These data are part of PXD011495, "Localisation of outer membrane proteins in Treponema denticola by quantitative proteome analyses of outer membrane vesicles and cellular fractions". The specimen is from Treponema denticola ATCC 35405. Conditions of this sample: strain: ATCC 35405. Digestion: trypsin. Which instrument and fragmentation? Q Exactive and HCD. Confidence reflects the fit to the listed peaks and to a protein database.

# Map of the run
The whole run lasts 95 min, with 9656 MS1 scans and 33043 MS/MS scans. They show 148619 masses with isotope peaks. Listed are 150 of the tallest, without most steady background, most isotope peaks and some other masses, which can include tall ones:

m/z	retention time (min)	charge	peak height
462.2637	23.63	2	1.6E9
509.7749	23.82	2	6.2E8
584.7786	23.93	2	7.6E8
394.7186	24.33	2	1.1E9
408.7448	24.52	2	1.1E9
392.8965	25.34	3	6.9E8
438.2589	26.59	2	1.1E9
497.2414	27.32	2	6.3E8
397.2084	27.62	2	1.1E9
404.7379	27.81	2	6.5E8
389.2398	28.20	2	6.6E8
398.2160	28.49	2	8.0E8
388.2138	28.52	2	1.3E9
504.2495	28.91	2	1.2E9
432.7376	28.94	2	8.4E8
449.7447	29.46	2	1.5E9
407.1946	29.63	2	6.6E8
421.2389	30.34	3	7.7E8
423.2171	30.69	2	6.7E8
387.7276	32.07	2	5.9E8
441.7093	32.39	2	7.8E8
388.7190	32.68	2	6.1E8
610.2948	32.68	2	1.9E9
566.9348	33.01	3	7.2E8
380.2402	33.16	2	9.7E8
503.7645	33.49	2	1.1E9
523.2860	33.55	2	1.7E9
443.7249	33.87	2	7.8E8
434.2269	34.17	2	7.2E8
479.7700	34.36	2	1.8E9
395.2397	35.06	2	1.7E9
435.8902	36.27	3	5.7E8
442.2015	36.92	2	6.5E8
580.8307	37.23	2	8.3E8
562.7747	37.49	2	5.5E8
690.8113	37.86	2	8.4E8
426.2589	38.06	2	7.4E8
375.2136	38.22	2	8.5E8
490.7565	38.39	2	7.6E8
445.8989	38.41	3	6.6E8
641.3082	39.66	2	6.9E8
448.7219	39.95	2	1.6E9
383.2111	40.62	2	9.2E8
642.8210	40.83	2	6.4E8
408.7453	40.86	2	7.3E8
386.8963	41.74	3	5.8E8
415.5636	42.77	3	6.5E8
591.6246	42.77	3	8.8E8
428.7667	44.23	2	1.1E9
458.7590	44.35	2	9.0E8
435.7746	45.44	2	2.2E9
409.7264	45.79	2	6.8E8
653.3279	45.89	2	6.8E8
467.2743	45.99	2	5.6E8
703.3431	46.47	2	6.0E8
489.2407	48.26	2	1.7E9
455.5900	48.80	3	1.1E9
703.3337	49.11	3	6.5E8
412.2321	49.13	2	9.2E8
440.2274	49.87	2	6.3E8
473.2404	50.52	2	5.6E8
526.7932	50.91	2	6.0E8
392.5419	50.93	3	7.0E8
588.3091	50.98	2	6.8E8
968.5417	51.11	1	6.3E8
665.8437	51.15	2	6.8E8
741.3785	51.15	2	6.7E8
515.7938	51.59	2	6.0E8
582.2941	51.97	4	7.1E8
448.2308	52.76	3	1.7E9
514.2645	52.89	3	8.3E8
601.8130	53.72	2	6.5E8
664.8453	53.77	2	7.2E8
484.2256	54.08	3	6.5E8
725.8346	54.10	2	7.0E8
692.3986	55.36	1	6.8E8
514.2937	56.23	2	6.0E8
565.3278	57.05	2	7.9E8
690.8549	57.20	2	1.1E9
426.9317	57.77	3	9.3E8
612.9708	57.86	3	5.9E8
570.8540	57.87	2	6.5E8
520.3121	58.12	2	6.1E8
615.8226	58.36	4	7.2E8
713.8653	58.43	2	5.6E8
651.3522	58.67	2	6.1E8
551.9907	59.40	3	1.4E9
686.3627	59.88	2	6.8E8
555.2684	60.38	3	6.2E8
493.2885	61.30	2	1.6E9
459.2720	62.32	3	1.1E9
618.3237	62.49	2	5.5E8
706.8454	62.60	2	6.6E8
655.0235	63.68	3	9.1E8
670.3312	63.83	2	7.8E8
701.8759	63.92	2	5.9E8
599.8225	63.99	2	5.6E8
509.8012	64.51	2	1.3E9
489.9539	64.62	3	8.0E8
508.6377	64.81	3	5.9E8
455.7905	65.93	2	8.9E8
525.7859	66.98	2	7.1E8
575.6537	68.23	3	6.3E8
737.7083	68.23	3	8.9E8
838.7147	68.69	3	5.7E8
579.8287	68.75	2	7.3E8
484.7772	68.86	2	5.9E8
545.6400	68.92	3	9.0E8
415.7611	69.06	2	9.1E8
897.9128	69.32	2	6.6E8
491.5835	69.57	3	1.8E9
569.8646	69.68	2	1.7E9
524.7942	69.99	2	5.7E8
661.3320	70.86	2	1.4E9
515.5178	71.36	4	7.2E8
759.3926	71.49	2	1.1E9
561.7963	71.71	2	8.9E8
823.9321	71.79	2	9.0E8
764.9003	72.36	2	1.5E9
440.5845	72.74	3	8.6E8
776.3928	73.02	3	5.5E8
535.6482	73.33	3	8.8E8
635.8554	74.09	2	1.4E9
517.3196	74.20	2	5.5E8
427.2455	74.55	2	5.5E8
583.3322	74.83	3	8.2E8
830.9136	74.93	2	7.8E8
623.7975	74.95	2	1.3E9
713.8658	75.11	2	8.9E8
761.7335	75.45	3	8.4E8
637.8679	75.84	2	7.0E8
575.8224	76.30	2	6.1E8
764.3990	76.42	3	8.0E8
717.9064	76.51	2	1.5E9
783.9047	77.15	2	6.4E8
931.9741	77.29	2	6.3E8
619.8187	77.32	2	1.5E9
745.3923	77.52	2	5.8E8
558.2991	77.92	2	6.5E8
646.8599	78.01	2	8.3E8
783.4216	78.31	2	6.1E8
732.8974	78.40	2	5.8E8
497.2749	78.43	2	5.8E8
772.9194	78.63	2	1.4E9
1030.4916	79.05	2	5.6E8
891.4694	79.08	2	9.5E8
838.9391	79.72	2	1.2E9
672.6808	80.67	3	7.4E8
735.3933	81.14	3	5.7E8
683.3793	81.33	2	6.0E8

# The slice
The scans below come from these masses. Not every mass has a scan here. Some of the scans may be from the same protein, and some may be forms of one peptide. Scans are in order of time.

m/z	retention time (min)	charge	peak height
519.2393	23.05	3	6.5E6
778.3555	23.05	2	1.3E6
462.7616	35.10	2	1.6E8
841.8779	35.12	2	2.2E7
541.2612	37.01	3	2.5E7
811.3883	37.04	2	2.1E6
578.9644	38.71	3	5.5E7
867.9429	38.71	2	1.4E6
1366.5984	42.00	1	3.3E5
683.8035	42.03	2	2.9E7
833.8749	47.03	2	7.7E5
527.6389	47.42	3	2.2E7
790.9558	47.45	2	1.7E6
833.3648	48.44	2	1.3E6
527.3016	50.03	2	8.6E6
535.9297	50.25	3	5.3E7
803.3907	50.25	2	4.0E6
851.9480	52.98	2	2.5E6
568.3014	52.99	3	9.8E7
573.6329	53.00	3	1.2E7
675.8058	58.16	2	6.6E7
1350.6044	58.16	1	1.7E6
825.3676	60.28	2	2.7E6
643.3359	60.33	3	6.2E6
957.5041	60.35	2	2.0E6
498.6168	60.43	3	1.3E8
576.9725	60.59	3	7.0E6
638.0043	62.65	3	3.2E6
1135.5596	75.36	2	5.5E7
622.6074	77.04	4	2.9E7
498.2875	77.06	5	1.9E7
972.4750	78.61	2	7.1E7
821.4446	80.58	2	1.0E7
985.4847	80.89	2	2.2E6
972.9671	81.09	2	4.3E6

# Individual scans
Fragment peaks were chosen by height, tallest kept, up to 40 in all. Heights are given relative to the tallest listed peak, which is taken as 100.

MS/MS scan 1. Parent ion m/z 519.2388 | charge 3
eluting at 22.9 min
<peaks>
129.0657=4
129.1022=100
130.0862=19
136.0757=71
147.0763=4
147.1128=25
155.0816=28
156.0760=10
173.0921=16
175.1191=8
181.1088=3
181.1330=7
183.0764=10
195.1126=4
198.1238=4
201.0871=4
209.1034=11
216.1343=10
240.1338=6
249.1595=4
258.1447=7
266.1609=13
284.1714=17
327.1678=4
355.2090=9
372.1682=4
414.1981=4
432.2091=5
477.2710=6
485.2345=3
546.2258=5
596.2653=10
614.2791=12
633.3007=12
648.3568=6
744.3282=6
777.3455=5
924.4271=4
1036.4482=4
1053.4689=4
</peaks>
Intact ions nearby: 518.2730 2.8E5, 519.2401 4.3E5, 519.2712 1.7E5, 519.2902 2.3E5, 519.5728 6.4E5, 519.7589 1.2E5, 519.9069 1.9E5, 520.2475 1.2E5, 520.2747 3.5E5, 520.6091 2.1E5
Assignment: EASSKEYQDYAHK (confidence 0.99)
Source protein: Serine hydroxymethyltransferase (glyA, Q73JA7)
Peak identities: 147.1128 [y1], 284.1714 [y2], 355.2090 [y3], 633.3007 [y5], 924.4271 [y7], 1053.4689 [y8], 201.0871 [b2], 129.1022 [y1-H2O], 130.0862 [y1-NH3], 266.1609 [y2-H2O], 744.3282 [y6-NH3], 183.0764 [b2-H2O], 485.2345 [b5-H2O], 614.2791 [b6-H2O], 777.3455 [b7-H2O], 173.0921 [a2], 181.1088 [internal AH-CO], 198.1238 [internal SK-H2O], 209.1034 [internal AH], 216.1343 [internal SK], 240.1338 [internal KE-H2O], 258.1447 [internal KE], 372.1682 [internal YAH], 432.2091 [internal SSKE], 136.0757 [imm. Y]

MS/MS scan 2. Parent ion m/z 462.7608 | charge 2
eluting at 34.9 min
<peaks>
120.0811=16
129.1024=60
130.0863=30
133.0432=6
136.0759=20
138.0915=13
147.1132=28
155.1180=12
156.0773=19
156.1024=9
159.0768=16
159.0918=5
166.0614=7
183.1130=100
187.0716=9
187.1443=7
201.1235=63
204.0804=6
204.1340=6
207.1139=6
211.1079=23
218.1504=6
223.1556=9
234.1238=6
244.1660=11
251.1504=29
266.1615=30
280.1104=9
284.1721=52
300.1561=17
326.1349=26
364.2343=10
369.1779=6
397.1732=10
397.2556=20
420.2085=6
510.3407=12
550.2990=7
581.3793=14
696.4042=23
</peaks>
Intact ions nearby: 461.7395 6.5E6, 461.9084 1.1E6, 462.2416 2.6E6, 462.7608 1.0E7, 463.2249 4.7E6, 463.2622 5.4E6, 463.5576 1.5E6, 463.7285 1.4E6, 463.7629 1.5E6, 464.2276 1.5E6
Assignment: EVDALLHK (confidence 0.99)
Source protein: Serine hydroxymethyltransferase (glyA, Q73JA7)
Peak identities: 147.1132 [y1], 284.1721 [y2], 397.2556 [y3], 510.3407 [y4], 581.3793 [y5], 696.4042 [y6], 129.1024 [y1-H2O], 130.0863 [y1-NH3], 266.1615 [y2-H2O], 211.1079 [b2-H2O], 326.1349 [b3-H2O], 397.1732 [b4-H2O], 201.1235 [a2], 300.1561 [internal DAL], 364.2343 [internal LLH]

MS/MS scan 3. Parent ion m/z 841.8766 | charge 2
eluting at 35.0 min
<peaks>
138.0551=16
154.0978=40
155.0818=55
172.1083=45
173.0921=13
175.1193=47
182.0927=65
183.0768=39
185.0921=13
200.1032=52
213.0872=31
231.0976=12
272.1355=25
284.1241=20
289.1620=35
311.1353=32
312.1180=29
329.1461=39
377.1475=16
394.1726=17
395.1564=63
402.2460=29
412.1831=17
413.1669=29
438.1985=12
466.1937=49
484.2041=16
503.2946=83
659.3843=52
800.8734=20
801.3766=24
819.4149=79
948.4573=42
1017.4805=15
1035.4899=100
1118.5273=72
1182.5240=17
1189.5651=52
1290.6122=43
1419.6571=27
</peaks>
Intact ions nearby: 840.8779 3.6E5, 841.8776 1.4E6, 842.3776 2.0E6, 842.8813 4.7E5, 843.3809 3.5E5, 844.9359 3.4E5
Assignment: QAETAM[Oxidation]SEC[Carbamidomethyl]GVTLNR (confidence 0.99)
Source protein: Serine hydroxymethyltransferase (glyA, Q73JA7)
Peak identities: 175.1193 [y1], 289.1620 [y2], 402.2460 [y3], 503.2946 [y4], 659.3843 [y6], 819.4149 [y7], 948.4573 [y8], 1035.4899 [y9], 1182.5240 [y10], 200.1032 [b2], 329.1461 [b3], 272.1355 [y2-NH3], 1017.4805 [y9-H2O], 1118.5273 [y10-CH4SO], 1189.5651 [y11-CH4SO], 1290.6122 [y12-CH4SO], 1419.6571 [y13-CH4SO], 182.0927 [b2-H2O], 183.0768 [b2-NH3], 311.1353 [b3-H2O], 312.1180 [b3-NH3], 412.1831 [b4-H2O], 413.1669 [b4-NH3], 484.2041 [b5-NH3], 172.1083 [a2], 155.0818 [internal TA-H2O], 173.0921 [internal TA], 213.0872 [internal ET-H2O], 231.0976 [internal ET]

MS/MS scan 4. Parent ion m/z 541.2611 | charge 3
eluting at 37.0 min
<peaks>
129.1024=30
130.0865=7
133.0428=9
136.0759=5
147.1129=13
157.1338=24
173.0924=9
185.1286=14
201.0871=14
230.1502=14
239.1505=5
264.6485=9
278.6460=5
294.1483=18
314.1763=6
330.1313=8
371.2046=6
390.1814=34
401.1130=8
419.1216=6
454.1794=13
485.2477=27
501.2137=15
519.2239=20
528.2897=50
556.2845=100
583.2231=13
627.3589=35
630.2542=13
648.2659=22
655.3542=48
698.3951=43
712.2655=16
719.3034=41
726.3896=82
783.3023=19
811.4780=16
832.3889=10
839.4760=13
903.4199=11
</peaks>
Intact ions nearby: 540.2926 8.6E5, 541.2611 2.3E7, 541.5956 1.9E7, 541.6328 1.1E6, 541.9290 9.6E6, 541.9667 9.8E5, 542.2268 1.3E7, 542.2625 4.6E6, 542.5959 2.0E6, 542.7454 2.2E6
Assignment: VRDNAVALAEEC[Carbamidomethyl]M[Oxidation]K (confidence 0.99)
Source protein: Serine hydroxymethyltransferase (glyA, Q73JA7)
Peak identities: 147.1129 [y1], 294.1483 [y2], 454.1794 [y3], 583.2231 [y4], 712.2655 [y5], 783.3023 [y6], 371.2046 [b3], 485.2477 [b4], 556.2845 [b5], 278.6460 [b5++], 655.3542 [b6], 726.3896 [b7], 839.4760 [b8], 129.1024 [y1-H2O], 130.0865 [y1-NH3], 230.1502 [y2-CH4SO], 390.1814 [y3-CH4SO], 519.2239 [y4-CH4SO], 648.2659 [y5-CH4SO], 719.3034 [y6-CH4SO], 832.3889 [y7-CH4SO], 903.4199 [y8-CH4SO], 239.1505 [b2-NH3], 528.2897 [a5], 627.3589 [a6], 698.3951 [a7], 811.4780 [a8], 157.1338 [internal AL-CO], 173.0924 [internal AE-CO], 185.1286 [internal AL], 201.0871 [internal AE], 330.1313 [internal AEE], 401.1130 [internal EEC[Carbamidomethyl]-H2O], 419.1216 [internal EEC[Carbamidomethyl]], 133.0428 [imm. C(cam)]

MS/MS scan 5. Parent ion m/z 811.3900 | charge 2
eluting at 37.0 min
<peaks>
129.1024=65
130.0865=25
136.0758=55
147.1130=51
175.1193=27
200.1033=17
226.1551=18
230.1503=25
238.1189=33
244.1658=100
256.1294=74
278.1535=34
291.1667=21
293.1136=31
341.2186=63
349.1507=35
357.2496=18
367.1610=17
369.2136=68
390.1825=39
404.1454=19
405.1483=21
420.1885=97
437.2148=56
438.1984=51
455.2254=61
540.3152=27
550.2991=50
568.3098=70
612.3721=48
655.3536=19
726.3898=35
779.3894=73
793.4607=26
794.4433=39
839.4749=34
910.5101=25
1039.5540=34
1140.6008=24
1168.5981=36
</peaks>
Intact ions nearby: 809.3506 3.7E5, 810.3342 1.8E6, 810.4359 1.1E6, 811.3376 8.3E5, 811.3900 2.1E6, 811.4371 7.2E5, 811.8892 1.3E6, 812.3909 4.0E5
Same neutral mass as scan 4, at another charge and at about the same time. The peaks in common include that scan's b6, b7, b8 and y1.
Assignment: VRDNAVALAEEC[Carbamidomethyl]M[Oxidation]K (confidence 0.99)
Source protein: Serine hydroxymethyltransferase (glyA, Q73JA7)
Peak identities: 147.1130 [y1], 655.3536 [b6], 726.3898 [b7], 839.4749 [b8], 910.5101 [b9], 1039.5540 [b10], 1168.5981 [b11], 129.1024 [y1-H2O], 130.0865 [y1-NH3], 230.1503 [y2-CH4SO], 390.1825 [y3-CH4SO], 1140.6008 [a11], 779.3894 [p-CH4SO++]

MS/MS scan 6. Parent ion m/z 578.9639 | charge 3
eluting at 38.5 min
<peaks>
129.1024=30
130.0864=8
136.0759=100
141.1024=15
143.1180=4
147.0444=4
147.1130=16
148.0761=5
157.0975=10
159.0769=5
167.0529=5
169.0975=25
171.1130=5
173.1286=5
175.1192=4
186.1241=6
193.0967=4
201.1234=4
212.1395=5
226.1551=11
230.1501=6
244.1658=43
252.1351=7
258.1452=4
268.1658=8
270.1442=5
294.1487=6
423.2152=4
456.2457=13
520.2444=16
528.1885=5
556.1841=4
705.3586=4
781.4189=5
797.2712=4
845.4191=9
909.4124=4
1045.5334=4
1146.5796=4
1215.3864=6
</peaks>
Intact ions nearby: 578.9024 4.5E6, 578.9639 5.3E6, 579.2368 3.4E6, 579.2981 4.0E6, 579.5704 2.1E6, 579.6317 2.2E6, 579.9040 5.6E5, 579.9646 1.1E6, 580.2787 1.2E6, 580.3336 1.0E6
Assignment: VGTPAVTSLGM[Oxidation]GKPEM[Oxidation]K (confidence 0.90)
Source protein: Serine hydroxymethyltransferase (glyA, Q73JA7)
Peak identities: 147.1130 [y1], 294.1487 [y2], 520.2444 [y4], 705.3586 [y6], 909.4124 [y8], 157.0975 [b2], 258.1452 [b3], 130.0864 [y1-NH3], 456.2457 [y4-CH4SO], 845.4191 [y8-CH4SO], 1045.5334 [y10-CH4SO], 1146.5796 [y11-CH4SO], 129.1024 [a2], 230.1501 [a3], 252.1351 [internal TPA-H2O], 268.1658 [internal PAV], 270.1442 [internal TPA]

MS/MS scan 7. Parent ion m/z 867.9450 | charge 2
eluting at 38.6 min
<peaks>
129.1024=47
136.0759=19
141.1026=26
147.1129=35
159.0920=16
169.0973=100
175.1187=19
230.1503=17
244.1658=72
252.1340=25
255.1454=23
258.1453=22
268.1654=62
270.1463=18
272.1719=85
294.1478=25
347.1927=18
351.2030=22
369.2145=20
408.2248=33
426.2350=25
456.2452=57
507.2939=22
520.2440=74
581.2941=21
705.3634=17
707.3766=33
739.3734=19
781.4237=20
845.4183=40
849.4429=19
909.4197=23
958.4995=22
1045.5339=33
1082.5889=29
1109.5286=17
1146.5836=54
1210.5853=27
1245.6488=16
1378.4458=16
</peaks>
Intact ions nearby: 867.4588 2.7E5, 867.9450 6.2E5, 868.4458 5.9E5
Same neutral mass as scan 6, in a different charge state and at about the same time. Shared peaks include that scan's b3, y1, y2, y4, y6 and y8.
Assignment: VGTPAVTSLGM[Oxidation]GKPEM[Oxidation]K (confidence 0.99)
Source protein: Serine hydroxymethyltransferase (glyA, Q73JA7)
Peak identities: 147.1129 [y1], 294.1478 [y2], 520.2440 [y4], 705.3634 [y6], 909.4197 [y8], 1109.5286 [y10], 1210.5853 [y11], 739.3734 [y14++], 258.1453 [b3], 426.2350 [b5], 456.2452 [y4-CH4SO], 845.4183 [y8-CH4SO], 958.4995 [y9-CH4SO], 1045.5339 [y10-CH4SO], 1146.5836 [y11-CH4SO], 1245.6488 [y12-CH4SO], 707.3766 [y14-CH4SO++], 408.2248 [b5-H2O], 507.2939 [b6-H2O], 129.1024 [a2], 230.1503 [a3], 252.1340 [internal TPA-H2O], 268.1654 [internal PAV], 270.1463 [internal TPA], 369.2145 [internal TPAV]

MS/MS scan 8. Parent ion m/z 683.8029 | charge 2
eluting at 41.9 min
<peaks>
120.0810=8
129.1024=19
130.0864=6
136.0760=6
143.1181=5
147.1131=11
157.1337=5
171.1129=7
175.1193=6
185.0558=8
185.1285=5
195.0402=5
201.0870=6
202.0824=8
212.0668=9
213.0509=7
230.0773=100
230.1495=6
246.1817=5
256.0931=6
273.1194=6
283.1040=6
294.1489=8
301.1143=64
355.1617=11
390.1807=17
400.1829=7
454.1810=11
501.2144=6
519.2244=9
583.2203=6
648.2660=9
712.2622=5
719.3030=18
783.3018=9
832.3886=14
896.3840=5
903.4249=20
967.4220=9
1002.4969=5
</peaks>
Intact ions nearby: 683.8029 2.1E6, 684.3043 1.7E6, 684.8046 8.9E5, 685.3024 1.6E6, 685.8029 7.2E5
Relative to scan 4, the neutral mass is about 255.17 Da lighter. The peaks in common include that scan's y1, y2, y3, y4, y5 and y6. Shifted by that mass: scan 4's b4 to 230.0773 (b2 here), b5 to 301.1143 (b3 here), b6 to 400.1829 (b4 here).
Assignment: DNAVALAEEC[Carbamidomethyl]M[Oxidation]K (confidence 0.99)
Source protein: Serine hydroxymethyltransferase (glyA, Q73JA7)
Peak identities: 147.1131 [y1], 294.1489 [y2], 454.1810 [y3], 583.2203 [y4], 712.2622 [y5], 783.3018 [y6], 896.3840 [y7], 967.4220 [y8], 230.0773 [b2], 301.1143 [b3], 400.1829 [b4], 129.1024 [y1-H2O], 130.0864 [y1-NH3], 230.1495 [y2-CH4SO], 390.1807 [y3-CH4SO], 519.2244 [y4-CH4SO], 648.2660 [y5-CH4SO], 719.3030 [y6-CH4SO], 832.3886 [y7-CH4SO], 903.4249 [y8-CH4SO], 1002.4969 [y9-CH4SO], 212.0668 [b2-H2O], 213.0509 [b2-NH3], 283.1040 [b3-H2O], 202.0824 [a2], 273.1194 [a3], 143.1181 [internal AV-CO], 157.1337 [internal AL-CO], 171.1129 [internal AV], 185.1285 [internal AL], 201.0870 [internal AE]

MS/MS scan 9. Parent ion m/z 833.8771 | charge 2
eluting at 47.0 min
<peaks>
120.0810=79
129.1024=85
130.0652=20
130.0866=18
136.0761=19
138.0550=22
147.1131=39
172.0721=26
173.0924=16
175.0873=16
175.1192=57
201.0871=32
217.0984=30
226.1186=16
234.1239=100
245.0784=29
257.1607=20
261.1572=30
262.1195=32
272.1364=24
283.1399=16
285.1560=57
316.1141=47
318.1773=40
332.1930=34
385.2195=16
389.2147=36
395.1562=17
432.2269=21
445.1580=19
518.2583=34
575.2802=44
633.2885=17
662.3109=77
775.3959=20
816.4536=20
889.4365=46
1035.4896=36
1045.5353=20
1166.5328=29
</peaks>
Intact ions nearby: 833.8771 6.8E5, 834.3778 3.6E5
Assignment: NFDDEGVNISGGEGQK picked at isotope +1 (confidence 0.90)
Peak identities: 147.1131 [y1], 332.1930 [y3], 518.2583 [y5], 575.2802 [y6], 662.3109 [y7], 775.3959 [y8], 889.4365 [y9], 1045.5353 [y11], 262.1195 [b2], 129.1024 [y1-H2O], 130.0866 [y1-NH3], 257.1607 [y2-H2O], 234.1239 [a2], 245.0784 [internal DE], 120.0810 [imm. F]

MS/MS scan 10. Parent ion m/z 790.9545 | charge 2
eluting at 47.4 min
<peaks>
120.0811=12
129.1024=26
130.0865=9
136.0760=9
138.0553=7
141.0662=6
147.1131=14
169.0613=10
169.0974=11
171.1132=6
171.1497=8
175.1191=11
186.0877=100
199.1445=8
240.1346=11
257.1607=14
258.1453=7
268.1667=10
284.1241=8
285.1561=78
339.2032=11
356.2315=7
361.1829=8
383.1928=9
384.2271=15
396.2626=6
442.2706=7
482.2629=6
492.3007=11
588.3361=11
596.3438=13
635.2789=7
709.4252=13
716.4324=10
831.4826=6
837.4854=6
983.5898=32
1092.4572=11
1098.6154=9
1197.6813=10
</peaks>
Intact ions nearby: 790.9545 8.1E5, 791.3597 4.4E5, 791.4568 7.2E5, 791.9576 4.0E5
Assignment: ANVVVDPAVKAEIQK (confidence 0.99)
Source protein: Serine hydroxymethyltransferase (glyA, Q73JA7)
Peak identities: 147.1131 [y1], 588.3361 [y5], 716.4324 [y6], 983.5898 [y9], 492.3007 [y9++], 1098.6154 [y10], 1197.6813 [y11], 186.0877 [b2], 285.1561 [b3], 384.2271 [b4], 129.1024 [y1-H2O], 130.0865 [y1-NH3], 258.1453 [y2-NH3], 169.0613 [b2-NH3], 257.1607 [a3], 356.2315 [a4], 169.0974 [internal PA], 171.1132 [internal AV], 171.1497 [internal VV-CO], 199.1445 [internal VV], 268.1667 [internal PAV], 284.1241 [internal DPA], 383.1928 [internal VDPA], 396.2626 [internal PAVK], 596.3438 [internal PAVKAE]

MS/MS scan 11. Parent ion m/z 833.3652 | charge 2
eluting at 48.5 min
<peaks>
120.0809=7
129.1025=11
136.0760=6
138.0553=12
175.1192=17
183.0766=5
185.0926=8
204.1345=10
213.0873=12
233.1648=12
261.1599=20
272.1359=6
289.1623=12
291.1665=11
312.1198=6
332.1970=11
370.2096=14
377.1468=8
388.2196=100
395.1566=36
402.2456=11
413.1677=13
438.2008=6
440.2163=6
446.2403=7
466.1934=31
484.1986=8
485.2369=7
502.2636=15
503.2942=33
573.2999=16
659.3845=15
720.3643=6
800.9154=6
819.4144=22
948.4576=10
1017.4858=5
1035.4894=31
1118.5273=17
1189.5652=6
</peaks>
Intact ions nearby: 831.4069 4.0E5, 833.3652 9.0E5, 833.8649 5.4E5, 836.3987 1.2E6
Against scan 3, the neutral mass is about 17.02 Da lighter. The peaks in common include that scan's y1, y2, y3, y4, y6, y7, y8 and y9. Moved by the same mass: that scan's b2 to 183.0766, b3 to 312.1198.
Assignment: [Gln->pyro-Glu]-QAETAM[Oxidation]SEC[Carbamidomethyl]GVTLNR (confidence 0.99)
Source protein: Serine hydroxymethyltransferase (glyA, Q73JA7)
Peak identities: 175.1192 [y1], 289.1623 [y2], 402.2456 [y3], 503.2942 [y4], 659.3845 [y6], 819.4144 [y7], 948.4576 [y8], 1035.4894 [y9], 183.0766 [b2], 312.1198 [b3], 413.1677 [b4], 272.1359 [y2-NH3], 1017.4858 [y9-H2O], 1118.5273 [y10-CH4SO], 1189.5652 [y11-CH4SO], 395.1566 [b4-H2O], 466.1934 [b5-H2O]

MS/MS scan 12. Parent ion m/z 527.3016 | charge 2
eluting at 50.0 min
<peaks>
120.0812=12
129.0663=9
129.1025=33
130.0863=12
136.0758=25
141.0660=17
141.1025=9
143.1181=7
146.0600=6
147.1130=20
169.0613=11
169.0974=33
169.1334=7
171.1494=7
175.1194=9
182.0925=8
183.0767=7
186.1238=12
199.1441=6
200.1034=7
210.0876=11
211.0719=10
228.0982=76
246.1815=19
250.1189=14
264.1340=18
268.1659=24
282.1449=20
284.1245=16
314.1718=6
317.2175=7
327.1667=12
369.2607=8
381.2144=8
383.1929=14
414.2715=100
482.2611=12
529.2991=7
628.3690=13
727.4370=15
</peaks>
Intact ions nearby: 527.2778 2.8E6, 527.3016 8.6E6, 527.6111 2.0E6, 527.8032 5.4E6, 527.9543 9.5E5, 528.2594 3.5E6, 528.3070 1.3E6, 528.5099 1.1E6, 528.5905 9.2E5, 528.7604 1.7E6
Assignment: [Acetyl]-ANVVVDPAVK (confidence 0.80)
Source protein: Serine hydroxymethyltransferase (glyA, Q73JA7), if the peptide is right
Peak identities: 147.1130 [y1], 246.1815 [y2], 317.2175 [y3], 414.2715 [y4], 529.2991 [y5], 628.3690 [y6], 727.4370 [y7], 228.0982 [b2], 327.1667 [b3], 129.1025 [y1-H2O], 130.0863 [y1-NH3], 210.0876 [b2-H2O], 211.0719 [b2-NH3], 200.1034 [a2], 141.1025 [internal PA-CO], 169.0974 [internal PA], 171.1494 [internal VV-CO], 199.1441 [internal VV], 268.1659 [internal PAV], 284.1245 [internal DPA], 314.1718 [internal VVD], 383.1929 [internal VDPA]

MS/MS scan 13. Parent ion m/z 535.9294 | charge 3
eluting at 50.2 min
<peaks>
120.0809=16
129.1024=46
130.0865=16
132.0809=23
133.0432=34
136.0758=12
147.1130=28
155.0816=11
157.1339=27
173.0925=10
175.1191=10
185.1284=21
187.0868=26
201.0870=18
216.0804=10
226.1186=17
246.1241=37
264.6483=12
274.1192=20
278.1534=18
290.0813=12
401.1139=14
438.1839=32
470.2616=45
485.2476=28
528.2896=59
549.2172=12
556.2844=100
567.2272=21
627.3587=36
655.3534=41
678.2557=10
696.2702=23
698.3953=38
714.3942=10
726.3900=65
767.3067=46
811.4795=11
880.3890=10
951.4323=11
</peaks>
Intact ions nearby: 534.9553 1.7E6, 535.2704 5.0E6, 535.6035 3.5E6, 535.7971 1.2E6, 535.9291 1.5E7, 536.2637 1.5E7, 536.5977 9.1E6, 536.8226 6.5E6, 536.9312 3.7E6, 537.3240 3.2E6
Against scan 4, this peptide measures about 16.00 Da lighter. Shared peaks include scan 4's b4, b5, b6, b7 and y1. Moved by the same mass: scan 4's y2 to 278.1534, y3 to 438.1839, y4 to 567.2272, y5 to 696.2702, y6 to 767.3067.
Assignment: VRDNAVALAEEC[Carbamidomethyl]MK (confidence 0.99)
Source protein: Serine hydroxymethyltransferase (glyA, Q73JA7)
Peak identities: 147.1130 [y1], 278.1534 [y2], 438.1839 [y3], 567.2272 [y4], 696.2702 [y5], 767.3067 [y6], 880.3890 [y7], 951.4323 [y8], 485.2476 [b4], 556.2844 [b5], 655.3534 [b6], 726.3900 [b7], 129.1024 [y1-H2O], 130.0865 [y1-NH3], 549.2172 [y4-H2O], 678.2557 [y5-H2O], 120.0809 [b2-NH3++], 528.2896 [a5], 627.3587 [a6], 698.3953 [a7], 157.1339 [internal AL-CO], 173.0925 [internal AE-CO], 185.1284 [internal AL], 201.0870 [internal AE], 290.0813 [internal EC[Carbamidomethyl]], 133.0432 [imm. C(cam)]

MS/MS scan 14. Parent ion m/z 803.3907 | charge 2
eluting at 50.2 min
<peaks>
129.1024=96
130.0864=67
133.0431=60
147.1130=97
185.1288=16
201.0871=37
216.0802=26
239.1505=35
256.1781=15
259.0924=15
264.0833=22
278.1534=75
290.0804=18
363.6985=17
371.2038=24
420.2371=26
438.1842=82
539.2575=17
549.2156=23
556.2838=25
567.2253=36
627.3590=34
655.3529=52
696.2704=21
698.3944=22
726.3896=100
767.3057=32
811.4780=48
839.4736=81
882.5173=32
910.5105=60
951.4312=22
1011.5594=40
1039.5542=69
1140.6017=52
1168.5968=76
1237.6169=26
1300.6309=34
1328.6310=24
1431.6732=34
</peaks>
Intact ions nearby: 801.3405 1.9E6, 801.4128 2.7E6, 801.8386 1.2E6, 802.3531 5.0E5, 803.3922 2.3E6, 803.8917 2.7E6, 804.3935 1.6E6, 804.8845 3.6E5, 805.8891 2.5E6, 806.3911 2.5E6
Same neutral mass as scan 13, at another charge and at about the same time. Shared peaks include that scan's b7, y1, y2, y3, y4, y5, y6 and y8.
Assignment: VRDNAVALAEEC[Carbamidomethyl]MK (confidence 0.99)
Source protein: Serine hydroxymethyltransferase (glyA, Q73JA7)
Peak identities: 147.1130 [y1], 278.1534 [y2], 438.1842 [y3], 567.2253 [y4], 696.2704 [y5], 767.3057 [y6], 951.4312 [y8], 256.1781 [b2], 371.2038 [b3], 556.2838 [b5], 655.3529 [b6], 726.3896 [b7], 363.6985 [b7++], 839.4736 [b8], 420.2371 [b8++], 910.5105 [b9], 1039.5542 [b10], 1168.5968 [b11], 1328.6310 [b12], 129.1024 [y1-H2O], 130.0864 [y1-NH3], 549.2156 [y4-H2O], 239.1505 [b2-NH3], 539.2575 [b5-NH3], 627.3590 [a6], 698.3944 [a7], 811.4780 [a8], 882.5173 [a9], 1011.5594 [a10], 1140.6017 [a11], 1300.6309 [a12], 185.1288 [internal AL], 201.0871 [internal AE], 259.0924 [internal EE], 290.0804 [internal EC[Carbamidomethyl]], 133.0431 [imm. C(cam)]

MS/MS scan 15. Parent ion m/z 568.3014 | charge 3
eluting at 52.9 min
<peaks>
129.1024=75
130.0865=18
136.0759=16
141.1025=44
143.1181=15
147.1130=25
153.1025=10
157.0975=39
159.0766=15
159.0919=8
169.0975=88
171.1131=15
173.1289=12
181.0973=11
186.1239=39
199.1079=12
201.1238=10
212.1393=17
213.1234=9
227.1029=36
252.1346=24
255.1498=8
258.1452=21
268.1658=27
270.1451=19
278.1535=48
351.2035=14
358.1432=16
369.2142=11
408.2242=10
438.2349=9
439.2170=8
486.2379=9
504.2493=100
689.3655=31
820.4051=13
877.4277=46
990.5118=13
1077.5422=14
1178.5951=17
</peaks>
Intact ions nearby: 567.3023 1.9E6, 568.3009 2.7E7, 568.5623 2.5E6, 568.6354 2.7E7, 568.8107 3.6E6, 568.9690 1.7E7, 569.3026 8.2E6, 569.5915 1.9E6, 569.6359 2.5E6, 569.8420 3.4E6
Relative to scan 6, the neutral mass is about 31.99 Da lighter. Recurring here: scan 6's b2, b3 and y1. Moved by the same mass: that scan's y8 to 877.4277.
Assignment: VGTPAVTSLGMGKPEMK (confidence 0.99)
Source protein: Serine hydroxymethyltransferase (glyA, Q73JA7)
Peak identities: 147.1130 [y1], 278.1535 [y2], 504.2493 [y4], 689.3655 [y6], 820.4051 [y7], 877.4277 [y8], 439.2170 [y8++], 990.5118 [y9], 1077.5422 [y10], 1178.5951 [y11], 157.0975 [b2], 258.1452 [b3], 130.0865 [y1-NH3], 486.2379 [y4-H2O], 408.2242 [b5-H2O], 129.1024 [a2], 141.1025 [internal PA-CO], 143.1181 [internal AV-CO], 159.0766 [internal GT], 169.0975 [internal PA], 171.1131 [internal AV], 173.1289 [internal VT-CO], 181.0973 [internal TP-H2O], 186.1239 [internal GK], 199.1079 [internal TP], 201.1238 [internal VT], 227.1029 [internal PE], 252.1346 [internal TPA-H2O], 268.1658 [internal PAV], 270.1451 [internal TPA], 358.1432 [internal PEM], 369.2142 [internal TPAV]

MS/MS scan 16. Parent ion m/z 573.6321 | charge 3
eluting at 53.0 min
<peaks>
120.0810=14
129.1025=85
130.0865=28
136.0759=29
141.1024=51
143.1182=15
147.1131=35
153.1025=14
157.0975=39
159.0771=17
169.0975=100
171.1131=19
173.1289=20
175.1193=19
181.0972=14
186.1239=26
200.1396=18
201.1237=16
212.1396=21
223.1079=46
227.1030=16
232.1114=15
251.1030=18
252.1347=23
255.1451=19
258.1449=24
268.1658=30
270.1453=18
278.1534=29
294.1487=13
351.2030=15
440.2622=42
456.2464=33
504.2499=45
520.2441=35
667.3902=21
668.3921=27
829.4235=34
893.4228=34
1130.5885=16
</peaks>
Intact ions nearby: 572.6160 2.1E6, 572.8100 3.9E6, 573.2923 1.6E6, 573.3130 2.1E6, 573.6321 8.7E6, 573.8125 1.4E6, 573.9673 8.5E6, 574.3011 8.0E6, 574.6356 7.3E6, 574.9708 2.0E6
Relative to scan 6, this peptide measures about 16.00 Da lighter. The peaks in common include scan 6's b2, b3 and y1. Shifted by that mass: that scan's y2 to 278.1534, y4 to 504.2499, y8 to 893.4228.
Assignment: VGTPAVTSLGM[Oxidation]GKPEMK (confidence 0.85)
Source protein: Serine hydroxymethyltransferase (glyA, Q73JA7)
Peak identities: 147.1131 [y1], 278.1534 [y2], 504.2499 [y4], 893.4228 [y8], 157.0975 [b2], 258.1449 [b3], 130.0865 [y1-NH3], 829.4235 [y8-CH4SO], 1130.5885 [y11-CH4SO], 129.1025 [a2], 252.1347 [internal TPA-H2O], 268.1658 [internal PAV], 270.1453 [internal TPA], 456.2464 [internal PAVTS]

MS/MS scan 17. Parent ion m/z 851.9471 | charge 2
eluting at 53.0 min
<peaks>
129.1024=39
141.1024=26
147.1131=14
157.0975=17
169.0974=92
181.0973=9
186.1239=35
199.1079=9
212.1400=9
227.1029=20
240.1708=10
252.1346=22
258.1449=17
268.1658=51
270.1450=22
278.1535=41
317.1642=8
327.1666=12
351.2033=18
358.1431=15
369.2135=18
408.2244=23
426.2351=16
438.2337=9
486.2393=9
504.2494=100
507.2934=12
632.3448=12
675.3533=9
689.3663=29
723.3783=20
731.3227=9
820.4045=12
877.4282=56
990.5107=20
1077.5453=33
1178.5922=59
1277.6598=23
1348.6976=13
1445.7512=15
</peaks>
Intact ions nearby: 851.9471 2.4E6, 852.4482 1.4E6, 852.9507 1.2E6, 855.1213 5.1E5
Same neutral mass as scan 15, at another charge and at about the same time. Shared peaks include that scan's y2, y4, y6, y7, y8, y9, y10 and y11.
Assignment: VGTPAVTSLGMGKPEMK (confidence 0.99)
Source protein: Serine hydroxymethyltransferase (glyA, Q73JA7)
Peak identities: 147.1131 [y1], 278.1535 [y2], 504.2494 [y4], 632.3448 [y5], 689.3663 [y6], 820.4045 [y7], 877.4282 [y8], 990.5107 [y9], 1077.5453 [y10], 1178.5922 [y11], 1277.6598 [y12], 1348.6976 [y13], 1445.7512 [y14], 723.3783 [y14++], 157.0975 [b2], 258.1449 [b3], 426.2351 [b5], 486.2393 [y4-H2O], 408.2244 [b5-H2O], 507.2934 [b6-H2O], 129.1024 [a2], 141.1024 [internal PA-CO], 169.0974 [internal PA], 181.0973 [internal TP-H2O], 186.1239 [internal GK], 199.1079 [internal TP], 227.1029 [internal PE], 252.1346 [internal TPA-H2O], 268.1658 [internal PAV], 270.1450 [internal TPA], 317.1642 [internal MGK], 327.1666 [internal GTPA], 358.1431 [internal PEM], 369.2135 [internal TPAV]

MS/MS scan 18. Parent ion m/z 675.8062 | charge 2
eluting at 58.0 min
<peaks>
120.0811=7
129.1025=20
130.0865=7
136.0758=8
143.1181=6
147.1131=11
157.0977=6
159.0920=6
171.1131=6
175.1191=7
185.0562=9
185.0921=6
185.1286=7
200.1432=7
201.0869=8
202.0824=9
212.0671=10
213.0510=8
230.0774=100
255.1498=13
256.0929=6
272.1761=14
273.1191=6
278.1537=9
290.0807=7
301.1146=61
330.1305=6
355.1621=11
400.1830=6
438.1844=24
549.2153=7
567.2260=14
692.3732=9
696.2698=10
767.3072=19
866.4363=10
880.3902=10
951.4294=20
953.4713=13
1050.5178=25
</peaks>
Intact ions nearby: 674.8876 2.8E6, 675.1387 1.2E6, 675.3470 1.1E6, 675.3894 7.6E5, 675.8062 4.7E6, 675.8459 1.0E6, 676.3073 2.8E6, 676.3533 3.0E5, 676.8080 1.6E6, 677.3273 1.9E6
Relative to scan 8, this peptide measures about 15.99 Da lighter. The peaks in common include scan 8's b2, b3, b4 and y1. Moved by the same mass: scan 8's y2 to 278.1537, y3 to 438.1844, y4 to 567.2260, y5 to 696.2698, y6 to 767.3072.
Assignment: DNAVALAEEC[Carbamidomethyl]MK (confidence 0.99)
Source protein: Serine hydroxymethyltransferase (glyA, Q73JA7)
Peak identities: 147.1131 [y1], 278.1537 [y2], 438.1844 [y3], 567.2260 [y4], 696.2698 [y5], 767.3072 [y6], 880.3902 [y7], 951.4294 [y8], 230.0774 [b2], 301.1146 [b3], 400.1830 [b4], 129.1025 [y1-H2O], 130.0865 [y1-NH3], 549.2153 [y4-H2O], 212.0671 [b2-H2O], 213.0510 [b2-NH3], 202.0824 [a2], 273.1191 [a3], 143.1181 [internal AV-CO], 171.1131 [internal AV], 185.1286 [internal AL], 201.0869 [internal AE], 290.0807 [internal EC[Carbamidomethyl]], 330.1305 [internal AEE]

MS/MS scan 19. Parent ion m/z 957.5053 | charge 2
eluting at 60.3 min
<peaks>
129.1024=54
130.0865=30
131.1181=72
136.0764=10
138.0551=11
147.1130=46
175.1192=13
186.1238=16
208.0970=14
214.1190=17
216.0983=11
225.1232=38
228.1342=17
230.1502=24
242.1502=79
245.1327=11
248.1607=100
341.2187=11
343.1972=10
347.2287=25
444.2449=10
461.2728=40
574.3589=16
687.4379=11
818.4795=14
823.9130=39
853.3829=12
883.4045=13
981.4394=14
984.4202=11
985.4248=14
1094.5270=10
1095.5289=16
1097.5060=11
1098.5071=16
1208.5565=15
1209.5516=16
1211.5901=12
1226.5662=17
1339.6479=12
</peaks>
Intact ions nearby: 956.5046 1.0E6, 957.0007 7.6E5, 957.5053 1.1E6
Assignment: LQTNGTDNHLMLINVTK picked at isotope +2 (confidence 0.99)
Source protein: Serine hydroxymethyltransferase (glyA, Q73JA7)
Peak identities: 147.1130 [y1], 248.1607 [y2], 347.2287 [y3], 461.2728 [y4], 574.3589 [y5], 687.4379 [y6], 818.4795 [y7], 242.1502 [b2], 343.1972 [b3], 981.4394 [b9], 1094.5270 [b10], 129.1024 [y1-H2O], 130.0865 [y1-NH3], 230.1502 [y2-H2O], 444.2449 [y4-NH3], 225.1232 [b2-NH3], 823.9130 [b15-H2O++], 186.1238 [internal NV-CO], 214.1190 [internal NV], 216.0983 [internal TN], 228.1342 [internal IN], 245.1327 [internal LM], 341.2187 [internal LIN], 1095.5289 [b10 iso1]

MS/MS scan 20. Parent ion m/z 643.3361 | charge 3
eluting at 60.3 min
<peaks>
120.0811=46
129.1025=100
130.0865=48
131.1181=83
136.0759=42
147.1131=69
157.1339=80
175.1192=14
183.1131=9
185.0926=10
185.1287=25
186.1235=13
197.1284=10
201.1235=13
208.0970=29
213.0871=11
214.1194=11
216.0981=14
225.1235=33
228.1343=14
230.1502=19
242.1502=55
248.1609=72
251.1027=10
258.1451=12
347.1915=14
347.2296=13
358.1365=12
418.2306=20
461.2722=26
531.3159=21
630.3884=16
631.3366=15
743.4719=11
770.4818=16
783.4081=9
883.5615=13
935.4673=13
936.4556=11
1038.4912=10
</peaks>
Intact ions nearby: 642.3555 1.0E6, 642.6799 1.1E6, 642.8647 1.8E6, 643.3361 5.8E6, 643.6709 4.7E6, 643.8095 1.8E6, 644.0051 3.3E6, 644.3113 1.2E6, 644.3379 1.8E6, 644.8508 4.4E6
Assignment: LQTNGTDNHLM[Oxidation]LINVTK (confidence 0.90)
Source protein: Serine hydroxymethyltransferase (glyA, Q73JA7)
Peak identities: 147.1131 [y1], 248.1609 [y2], 347.2296 [y3], 461.2722 [y4], 242.1502 [b2], 129.1025 [y1-H2O], 130.0865 [y1-NH3], 230.1502 [y2-H2O], 770.4818 [y7-CH4SO], 883.5615 [y8-CH4SO], 225.1235 [b2-NH3]

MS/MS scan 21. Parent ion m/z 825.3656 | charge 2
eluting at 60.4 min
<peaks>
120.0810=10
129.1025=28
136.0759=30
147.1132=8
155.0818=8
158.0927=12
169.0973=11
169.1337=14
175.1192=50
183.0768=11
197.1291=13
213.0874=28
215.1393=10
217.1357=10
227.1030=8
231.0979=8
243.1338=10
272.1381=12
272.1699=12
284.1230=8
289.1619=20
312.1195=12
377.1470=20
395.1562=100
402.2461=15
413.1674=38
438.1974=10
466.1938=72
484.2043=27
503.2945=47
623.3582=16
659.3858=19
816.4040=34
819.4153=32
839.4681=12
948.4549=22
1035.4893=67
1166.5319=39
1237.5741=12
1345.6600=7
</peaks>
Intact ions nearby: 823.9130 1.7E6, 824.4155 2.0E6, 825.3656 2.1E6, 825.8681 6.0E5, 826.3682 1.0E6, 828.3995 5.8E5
Against scan 11, this peptide measures about 16.00 Da lighter. Recurring here: that scan's y1, y2, y3, y4, y6, y7, y8 and y9.
Assignment: [Gln->pyro-Glu]-QAETAMSEC[Carbamidomethyl]GVTLNR (confidence 0.99)
Source protein: Serine hydroxymethyltransferase (glyA, Q73JA7)
Peak identities: 175.1192 [y1], 289.1619 [y2], 402.2461 [y3], 503.2945 [y4], 659.3858 [y6], 819.4153 [y7], 948.4549 [y8], 1035.4893 [y9], 1166.5319 [y10], 1237.5741 [y11], 183.0768 [b2], 312.1195 [b3], 413.1674 [b4], 484.2043 [b5], 158.0927 [y1-NH3], 272.1381 [y2-NH3], 395.1562 [b4-H2O], 466.1938 [b5-H2O], 155.0818 [a2], 284.1230 [a3], 197.1291 [internal TL-H2O], 213.0874 [internal ET-H2O], 215.1393 [internal TL], 231.0979 [internal ET]

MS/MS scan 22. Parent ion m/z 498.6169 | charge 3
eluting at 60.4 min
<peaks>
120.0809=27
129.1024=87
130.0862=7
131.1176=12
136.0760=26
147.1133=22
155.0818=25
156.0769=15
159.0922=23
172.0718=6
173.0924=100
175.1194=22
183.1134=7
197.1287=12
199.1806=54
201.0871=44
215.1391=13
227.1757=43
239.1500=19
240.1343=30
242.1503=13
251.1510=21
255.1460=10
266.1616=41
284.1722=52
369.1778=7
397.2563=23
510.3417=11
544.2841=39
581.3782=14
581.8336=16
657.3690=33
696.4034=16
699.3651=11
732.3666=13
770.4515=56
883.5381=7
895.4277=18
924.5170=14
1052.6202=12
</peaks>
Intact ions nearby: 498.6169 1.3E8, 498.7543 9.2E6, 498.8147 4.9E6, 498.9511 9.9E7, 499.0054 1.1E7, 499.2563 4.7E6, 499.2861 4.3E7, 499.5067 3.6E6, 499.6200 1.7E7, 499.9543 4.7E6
Against scan 2, this peptide measures about 569.32 Da heavier. Shared peaks include that scan's y1, y2, y3, y4, y5 and y6.
Assignment: AEIQKEVDALLHK (confidence 0.99)
Source protein: Serine hydroxymethyltransferase (glyA, Q73JA7)
Peak identities: 147.1133 [y1], 284.1722 [y2], 397.2563 [y3], 510.3417 [y4], 581.3782 [y5], 696.4034 [y6], 924.5170 [y8], 1052.6202 [y9], 201.0871 [b2], 699.3651 [b6], 129.1024 [y1-H2O], 130.0862 [y1-NH3], 266.1616 [y2-H2O], 581.8336 [y10-H2O++], 173.0924 [a2]

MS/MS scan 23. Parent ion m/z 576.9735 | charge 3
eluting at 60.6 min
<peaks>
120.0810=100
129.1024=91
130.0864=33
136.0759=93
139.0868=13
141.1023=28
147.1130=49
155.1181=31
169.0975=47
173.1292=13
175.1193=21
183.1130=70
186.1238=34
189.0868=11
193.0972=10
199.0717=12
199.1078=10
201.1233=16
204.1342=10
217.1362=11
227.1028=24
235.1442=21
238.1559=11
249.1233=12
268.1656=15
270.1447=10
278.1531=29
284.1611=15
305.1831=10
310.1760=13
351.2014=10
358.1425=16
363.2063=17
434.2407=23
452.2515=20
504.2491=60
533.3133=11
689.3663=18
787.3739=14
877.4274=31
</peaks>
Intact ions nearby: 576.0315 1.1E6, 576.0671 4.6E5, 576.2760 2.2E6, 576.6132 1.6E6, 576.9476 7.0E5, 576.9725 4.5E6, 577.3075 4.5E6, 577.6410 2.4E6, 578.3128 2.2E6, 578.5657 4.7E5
Against scan 15, this peptide measures about 26.02 Da heavier. Recurring here: that scan's y1, y2, y4, y6 and y8. Shifted by that mass: scan 15's b2 to 183.1130, b3 to 284.1611.
Assignment: [Delta:H(2)C(2)]-VGTPAVTSLGMGKPEMK (confidence 0.90)
Source protein: Serine hydroxymethyltransferase (glyA, Q73JA7)
Peak identities: 147.1130 [y1], 278.1531 [y2], 504.2491 [y4], 689.3663 [y6], 877.4274 [y8], 183.1130 [b2], 284.1611 [b3], 452.2515 [b5], 129.1024 [y1-H2O], 130.0864 [y1-NH3], 363.2063 [b4-H2O], 434.2407 [b5-H2O], 533.3133 [b6-H2O], 155.1181 [a2], 268.1656 [internal PAV], 270.1447 [internal TPA], 358.1425 [internal PEM]

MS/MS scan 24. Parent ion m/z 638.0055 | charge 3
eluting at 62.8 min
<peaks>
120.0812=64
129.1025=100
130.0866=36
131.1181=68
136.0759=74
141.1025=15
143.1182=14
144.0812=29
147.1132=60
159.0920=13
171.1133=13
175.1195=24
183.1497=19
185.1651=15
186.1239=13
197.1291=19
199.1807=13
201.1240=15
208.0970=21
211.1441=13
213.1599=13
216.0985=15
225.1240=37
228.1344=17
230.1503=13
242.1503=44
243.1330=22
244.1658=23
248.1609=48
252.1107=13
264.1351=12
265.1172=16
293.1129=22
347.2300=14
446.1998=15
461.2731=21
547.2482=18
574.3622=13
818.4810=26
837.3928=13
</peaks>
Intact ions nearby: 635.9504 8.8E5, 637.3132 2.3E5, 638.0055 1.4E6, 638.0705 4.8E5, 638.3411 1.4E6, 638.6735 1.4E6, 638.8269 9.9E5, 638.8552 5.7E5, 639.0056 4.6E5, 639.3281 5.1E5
Against scan 20, this peptide measures about 15.99 Da lighter. Recurring here: that scan's b2, y1, y2, y3 and y4.
Assignment: LQTNGTDNHLMLINVTK (confidence 0.90)
Source protein: Serine hydroxymethyltransferase (glyA, Q73JA7)
Peak identities: 147.1132 [y1], 248.1609 [y2], 347.2300 [y3], 461.2731 [y4], 574.3622 [y5], 818.4810 [y7], 242.1503 [b2], 129.1025 [y1-H2O], 130.0866 [y1-NH3], 230.1503 [y2-H2O], 225.1240 [b2-NH3]

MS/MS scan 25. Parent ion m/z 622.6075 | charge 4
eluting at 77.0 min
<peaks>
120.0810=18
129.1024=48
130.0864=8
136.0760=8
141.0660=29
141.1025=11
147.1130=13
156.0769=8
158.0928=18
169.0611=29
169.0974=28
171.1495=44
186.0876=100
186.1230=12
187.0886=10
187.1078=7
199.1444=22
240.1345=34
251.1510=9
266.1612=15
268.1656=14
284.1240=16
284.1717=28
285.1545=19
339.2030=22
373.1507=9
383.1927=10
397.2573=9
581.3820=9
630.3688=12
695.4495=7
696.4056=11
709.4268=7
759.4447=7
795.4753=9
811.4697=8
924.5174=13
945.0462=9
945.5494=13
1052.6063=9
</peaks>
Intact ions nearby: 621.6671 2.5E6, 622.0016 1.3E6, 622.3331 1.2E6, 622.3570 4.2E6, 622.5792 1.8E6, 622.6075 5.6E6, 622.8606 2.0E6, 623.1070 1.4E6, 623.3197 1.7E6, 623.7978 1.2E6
Assignment: ANVVVDPAVKAEIQKEVDALLHK picked at isotope +1 (confidence 0.99)
Source protein: Serine hydroxymethyltransferase (glyA, Q73JA7)
Peak identities: 147.1130 [y1], 284.1717 [y2], 397.2573 [y3], 581.3820 [y5], 696.4056 [y6], 795.4753 [y7], 924.5174 [y8], 1052.6063 [y9], 811.4697 [y14++], 945.0462 [y17++], 630.3688 [y17+++], 186.0876 [b2], 285.1545 [b3], 129.1024 [y1-H2O], 130.0864 [y1-NH3], 266.1612 [y2-H2O], 169.0611 [b2-NH3], 158.0928 [a2], 141.1025 [internal PA-CO], 169.0974 [internal PA], 171.1495 [internal VV-CO], 199.1444 [internal VV], 251.1510 [internal LH], 268.1656 [internal PAV], 284.1240 [internal DPA], 383.1927 [internal VDPA], 187.0886 [b2 iso1], 945.5494 [y17++ iso1]

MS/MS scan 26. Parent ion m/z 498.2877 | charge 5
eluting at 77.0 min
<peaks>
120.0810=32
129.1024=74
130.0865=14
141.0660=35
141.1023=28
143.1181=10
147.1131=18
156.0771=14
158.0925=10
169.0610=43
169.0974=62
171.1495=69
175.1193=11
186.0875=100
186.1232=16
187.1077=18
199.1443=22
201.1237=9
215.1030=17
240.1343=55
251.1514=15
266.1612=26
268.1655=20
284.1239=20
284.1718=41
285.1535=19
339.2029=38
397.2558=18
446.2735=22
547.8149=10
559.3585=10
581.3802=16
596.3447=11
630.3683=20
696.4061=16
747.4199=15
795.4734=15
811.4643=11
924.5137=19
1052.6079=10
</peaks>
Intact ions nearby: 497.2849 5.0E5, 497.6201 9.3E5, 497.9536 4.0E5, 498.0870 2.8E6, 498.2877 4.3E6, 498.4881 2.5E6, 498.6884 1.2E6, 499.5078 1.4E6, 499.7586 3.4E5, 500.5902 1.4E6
Assignment: ANVVVDPAVKAEIQKEVDALLHK picked at isotope +1 (confidence 0.99)
Source protein: Serine hydroxymethyltransferase (glyA, Q73JA7)
Peak identities: 147.1131 [y1], 284.1718 [y2], 397.2558 [y3], 581.3802 [y5], 696.4061 [y6], 795.4734 [y7], 924.5137 [y8], 1052.6079 [y9], 747.4199 [y13++], 811.4643 [y14++], 630.3683 [y17+++], 186.0875 [b2], 285.1535 [b3], 129.1024 [y1-H2O], 130.0865 [y1-NH3], 266.1612 [y2-H2O], 169.0610 [b2-NH3], 158.0925 [a2], 268.1655 [internal PAV], 284.1239 [internal DPA], 596.3447 [internal PAVKAE]

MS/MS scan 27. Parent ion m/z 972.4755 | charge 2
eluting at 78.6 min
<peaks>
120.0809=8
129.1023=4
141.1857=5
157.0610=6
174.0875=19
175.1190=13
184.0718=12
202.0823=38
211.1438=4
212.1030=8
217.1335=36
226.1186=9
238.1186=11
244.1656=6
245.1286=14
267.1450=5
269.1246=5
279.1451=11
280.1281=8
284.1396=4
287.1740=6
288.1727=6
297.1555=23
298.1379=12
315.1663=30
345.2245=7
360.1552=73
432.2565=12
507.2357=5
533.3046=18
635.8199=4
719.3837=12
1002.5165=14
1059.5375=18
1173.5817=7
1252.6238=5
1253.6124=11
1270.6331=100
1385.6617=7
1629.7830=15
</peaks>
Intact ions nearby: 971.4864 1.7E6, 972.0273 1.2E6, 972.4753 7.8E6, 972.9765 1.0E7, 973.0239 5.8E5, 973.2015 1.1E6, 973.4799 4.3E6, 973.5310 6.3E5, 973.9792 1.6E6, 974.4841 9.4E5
Assignment: NSLPFDPNGPWWTSGLR (confidence 0.99)
Source protein: Serine hydroxymethyltransferase (glyA, Q73JA7)
Peak identities: 175.1190 [y1], 345.2245 [y3], 432.2565 [y4], 533.3046 [y5], 719.3837 [y6], 1002.5165 [y8], 1059.5375 [y9], 1173.5817 [y10], 1270.6331 [y11], 635.8199 [y11++], 1385.6617 [y12], 1629.7830 [y14], 202.0823 [b2], 315.1663 [b3], 1252.6238 [y11-H2O], 1253.6124 [y11-NH3], 184.0718 [b2-H2O], 297.1555 [b3-H2O], 298.1379 [b3-NH3], 174.0875 [a2], 287.1740 [a3], 211.1438 [internal LP], 212.1030 [internal PN], 217.1335 [internal PF-CO], 245.1286 [internal PF], 269.1246 [internal PNG], 284.1396 [internal PW], 360.1552 [internal PFD], 120.0809 [imm. F]

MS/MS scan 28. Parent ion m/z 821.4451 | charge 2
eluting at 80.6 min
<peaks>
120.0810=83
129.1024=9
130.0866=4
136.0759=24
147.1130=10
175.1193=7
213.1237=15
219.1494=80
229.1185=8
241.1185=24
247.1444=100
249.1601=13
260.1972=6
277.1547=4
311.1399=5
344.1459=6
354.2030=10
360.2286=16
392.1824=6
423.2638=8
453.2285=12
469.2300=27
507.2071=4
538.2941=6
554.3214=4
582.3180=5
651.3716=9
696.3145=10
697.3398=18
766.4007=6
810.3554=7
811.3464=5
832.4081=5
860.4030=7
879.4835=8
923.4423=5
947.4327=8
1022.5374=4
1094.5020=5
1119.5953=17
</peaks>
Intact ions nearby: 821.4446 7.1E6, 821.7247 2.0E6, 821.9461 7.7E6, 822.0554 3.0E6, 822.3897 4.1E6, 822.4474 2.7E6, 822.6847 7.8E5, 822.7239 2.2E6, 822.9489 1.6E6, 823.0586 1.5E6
Assignment: FVLYPE[Methyl]LDLDYLK (confidence 0.90)
Source protein: Serine hydroxymethyltransferase (glyA, Q73JA7)
Peak identities: 147.1130 [y1], 260.1972 [y2], 423.2638 [y3], 651.3716 [y5], 766.4007 [y6], 879.4835 [y7], 1022.5374 [y8], 1119.5953 [y9], 247.1444 [b2], 360.2286 [b3], 129.1024 [y1-H2O], 130.0866 [y1-NH3], 219.1494 [a2], 213.1237 [internal PE[Methyl]-CO], 229.1185 [internal LD], 241.1185 [internal PE[Methyl]], 249.1601 [internal LY-CO], 277.1547 [internal LY], 344.1459 [internal DLD], 354.2030 [internal PE[Methyl]L], 392.1824 [internal LDY], 469.2300 [internal PE[Methyl]LD], 507.2071 [internal DLDY], 582.3180 [internal PE[Methyl]LDL], 697.3398 [internal PE[Methyl]LDLD], 120.0810 [imm. F], 136.0759 [imm. Y]

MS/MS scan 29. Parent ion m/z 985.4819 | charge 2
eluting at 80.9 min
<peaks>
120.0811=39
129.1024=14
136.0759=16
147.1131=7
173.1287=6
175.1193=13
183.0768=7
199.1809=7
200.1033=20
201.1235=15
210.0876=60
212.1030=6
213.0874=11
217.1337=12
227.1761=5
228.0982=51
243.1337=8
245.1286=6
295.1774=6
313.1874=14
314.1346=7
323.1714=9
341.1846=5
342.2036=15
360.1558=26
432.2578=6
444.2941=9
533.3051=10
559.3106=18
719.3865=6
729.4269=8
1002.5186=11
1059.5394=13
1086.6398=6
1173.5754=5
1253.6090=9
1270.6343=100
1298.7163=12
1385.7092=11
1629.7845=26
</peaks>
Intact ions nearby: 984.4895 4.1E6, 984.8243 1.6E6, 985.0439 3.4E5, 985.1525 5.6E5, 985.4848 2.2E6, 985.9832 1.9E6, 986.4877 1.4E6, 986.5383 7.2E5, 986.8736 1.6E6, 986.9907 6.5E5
Relative to scan 27, the neutral mass is about 26.01 Da heavier. The peaks in common include scan 27's y4, y5, y6, y8, y9, y10, y11 and y14. Moved by the same mass: scan 27's b2 to 228.0982, b3 to 341.1846.
Assignment: [Delta:H(2)C(2)]-NSLPFDPNGPWWTSGLR (confidence 0.90)
Source protein: Serine hydroxymethyltransferase (glyA, Q73JA7)
Peak identities: 175.1193 [y1], 432.2578 [y4], 533.3051 [y5], 719.3865 [y6], 1002.5186 [y8], 1059.5394 [y9], 1173.5754 [y10], 1270.6343 [y11], 1629.7845 [y14], 228.0982 [b2], 341.1846 [b3], 1253.6090 [y11-NH3], 210.0876 [b2-H2O], 323.1714 [b3-H2O], 200.1033 [a2], 313.1874 [a3], 173.1287 [internal SL-CO], 201.1235 [internal SL], 212.1030 [internal PN], 213.0874 [internal DP], 217.1337 [internal PF-CO], 245.1286 [internal PF], 360.1558 [internal PFD], 120.0811 [imm. F]

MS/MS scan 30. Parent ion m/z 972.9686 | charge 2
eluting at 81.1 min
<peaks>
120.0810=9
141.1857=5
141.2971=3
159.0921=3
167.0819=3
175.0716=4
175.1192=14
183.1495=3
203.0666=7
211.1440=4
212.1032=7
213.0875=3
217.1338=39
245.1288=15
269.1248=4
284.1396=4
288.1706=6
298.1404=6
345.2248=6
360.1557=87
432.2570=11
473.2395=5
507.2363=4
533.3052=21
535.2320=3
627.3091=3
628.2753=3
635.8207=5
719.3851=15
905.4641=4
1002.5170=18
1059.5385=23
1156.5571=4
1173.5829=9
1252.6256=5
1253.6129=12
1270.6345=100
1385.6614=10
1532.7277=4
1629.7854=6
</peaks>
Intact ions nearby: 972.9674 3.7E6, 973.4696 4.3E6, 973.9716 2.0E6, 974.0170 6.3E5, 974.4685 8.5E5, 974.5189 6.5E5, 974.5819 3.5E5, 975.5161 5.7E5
Compared with scan 27, this peptide measures about 0.99 Da heavier. Shared peaks include that scan's y6, y8, y9, y10, y11, y11++, y12 and y14. Shifted by that mass: that scan's b2 to 203.0666.
Assignment: N[Deamidated]SLPFDPNGPWWTSGLR (confidence 0.98)
Source protein: Serine hydroxymethyltransferase (glyA, Q73JA7)
Peak identities: 175.1192 [y1], 345.2248 [y3], 432.2570 [y4], 533.3052 [y5], 719.3851 [y6], 905.4641 [y7], 1002.5170 [y8], 1059.5385 [y9], 1173.5829 [y10], 1270.6345 [y11], 635.8207 [y11++], 1385.6614 [y12], 1532.7277 [y13], 1629.7854 [y14], 203.0666 [b2], 1156.5571 [y10-NH3], 1252.6256 [y11-H2O], 1253.6129 [y11-NH3], 627.3091 [y11-NH3++], 298.1404 [b3-H2O], 175.0716 [a2], 183.1495 [internal LP-CO], 211.1440 [internal LP], 212.1032 [internal PN], 213.0875 [internal DP], 217.1338 [internal PF-CO], 245.1288 [internal PF], 269.1248 [internal PNG], 284.1396 [internal PW], 360.1557 [internal PFD], 473.2395 [internal LPFD], 628.2753 [internal PFDPNG], 120.0810 [imm. F], 159.0921 [imm. W]

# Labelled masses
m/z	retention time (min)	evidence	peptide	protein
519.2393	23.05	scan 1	EASSKEYQDYAHK	glyA
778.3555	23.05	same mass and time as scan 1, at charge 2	EASSKEYQDYAHK	glyA
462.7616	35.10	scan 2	EVDALLHK	glyA
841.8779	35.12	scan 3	QAETAM[Oxidation]SEC[Carbamidomethyl]GVTLNR	glyA
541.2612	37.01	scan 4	VRDNAVALAEEC[Carbamidomethyl]M[Oxidation]K	glyA
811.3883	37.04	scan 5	VRDNAVALAEEC[Carbamidomethyl]M[Oxidation]K	glyA
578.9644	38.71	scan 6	VGTPAVTSLGM[Oxidation]GKPEM[Oxidation]K	glyA
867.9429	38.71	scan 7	VGTPAVTSLGM[Oxidation]GKPEM[Oxidation]K	glyA
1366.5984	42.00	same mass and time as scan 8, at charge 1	DNAVALAEEC[Carbamidomethyl]M[Oxidation]K	glyA
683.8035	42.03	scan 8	DNAVALAEEC[Carbamidomethyl]M[Oxidation]K	glyA
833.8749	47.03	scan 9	NFDDEGVNISGGEGQK picked at isotope +1	-
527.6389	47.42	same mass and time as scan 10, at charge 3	ANVVVDPAVKAEIQK	glyA
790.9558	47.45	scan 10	ANVVVDPAVKAEIQK	glyA
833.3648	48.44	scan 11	[Gln->pyro-Glu]-QAETAM[Oxidation]SEC[Carbamidomethyl]GVTLNR	glyA
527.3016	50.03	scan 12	[Acetyl]-ANVVVDPAVK (uncertain)	glyA, if the peptide is right
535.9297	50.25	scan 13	VRDNAVALAEEC[Carbamidomethyl]MK	glyA
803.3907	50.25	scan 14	VRDNAVALAEEC[Carbamidomethyl]MK	glyA
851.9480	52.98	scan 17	VGTPAVTSLGMGKPEMK	glyA
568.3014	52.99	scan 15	VGTPAVTSLGMGKPEMK	glyA
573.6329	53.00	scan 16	VGTPAVTSLGM[Oxidation]GKPEMK	glyA
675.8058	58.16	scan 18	DNAVALAEEC[Carbamidomethyl]MK	glyA
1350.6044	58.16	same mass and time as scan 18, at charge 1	DNAVALAEEC[Carbamidomethyl]MK	glyA
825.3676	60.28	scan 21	[Gln->pyro-Glu]-QAETAMSEC[Carbamidomethyl]GVTLNR	glyA
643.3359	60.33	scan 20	LQTNGTDNHLM[Oxidation]LINVTK	glyA
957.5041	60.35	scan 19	LQTNGTDNHLMLINVTK picked at isotope +2	glyA
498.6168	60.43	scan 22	AEIQKEVDALLHK	glyA
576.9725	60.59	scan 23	[Delta:H(2)C(2)]-VGTPAVTSLGMGKPEMK	glyA
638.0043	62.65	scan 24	LQTNGTDNHLMLINVTK	glyA
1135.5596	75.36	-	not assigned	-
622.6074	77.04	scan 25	ANVVVDPAVKAEIQKEVDALLHK picked at isotope +1	glyA
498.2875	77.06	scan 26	ANVVVDPAVKAEIQKEVDALLHK picked at isotope +1	glyA
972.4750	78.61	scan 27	NSLPFDPNGPWWTSGLR	glyA
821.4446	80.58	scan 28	FVLYPE[Methyl]LDLDYLK	glyA
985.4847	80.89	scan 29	[Delta:H(2)C(2)]-NSLPFDPNGPWWTSGLR	glyA
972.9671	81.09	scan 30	N[Deamidated]SLPFDPNGPWWTSGLR	glyA

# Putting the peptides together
- Scans 1, 2, 3, 4, 5, 6, 7, 8, 10, 11, 13, 14, 15, 16, 17, 18, 19, 20, 21, 22, 23, 24, 25, 26, 27, 28, 29 and 30: 12 peptides of Serine hydroxymethyltransferase (glyA, Q73JA7). These scans cover residues 339-365, 370-386, 393-441 and 467-502 of its 506 residues. Scan 12 may belong here too.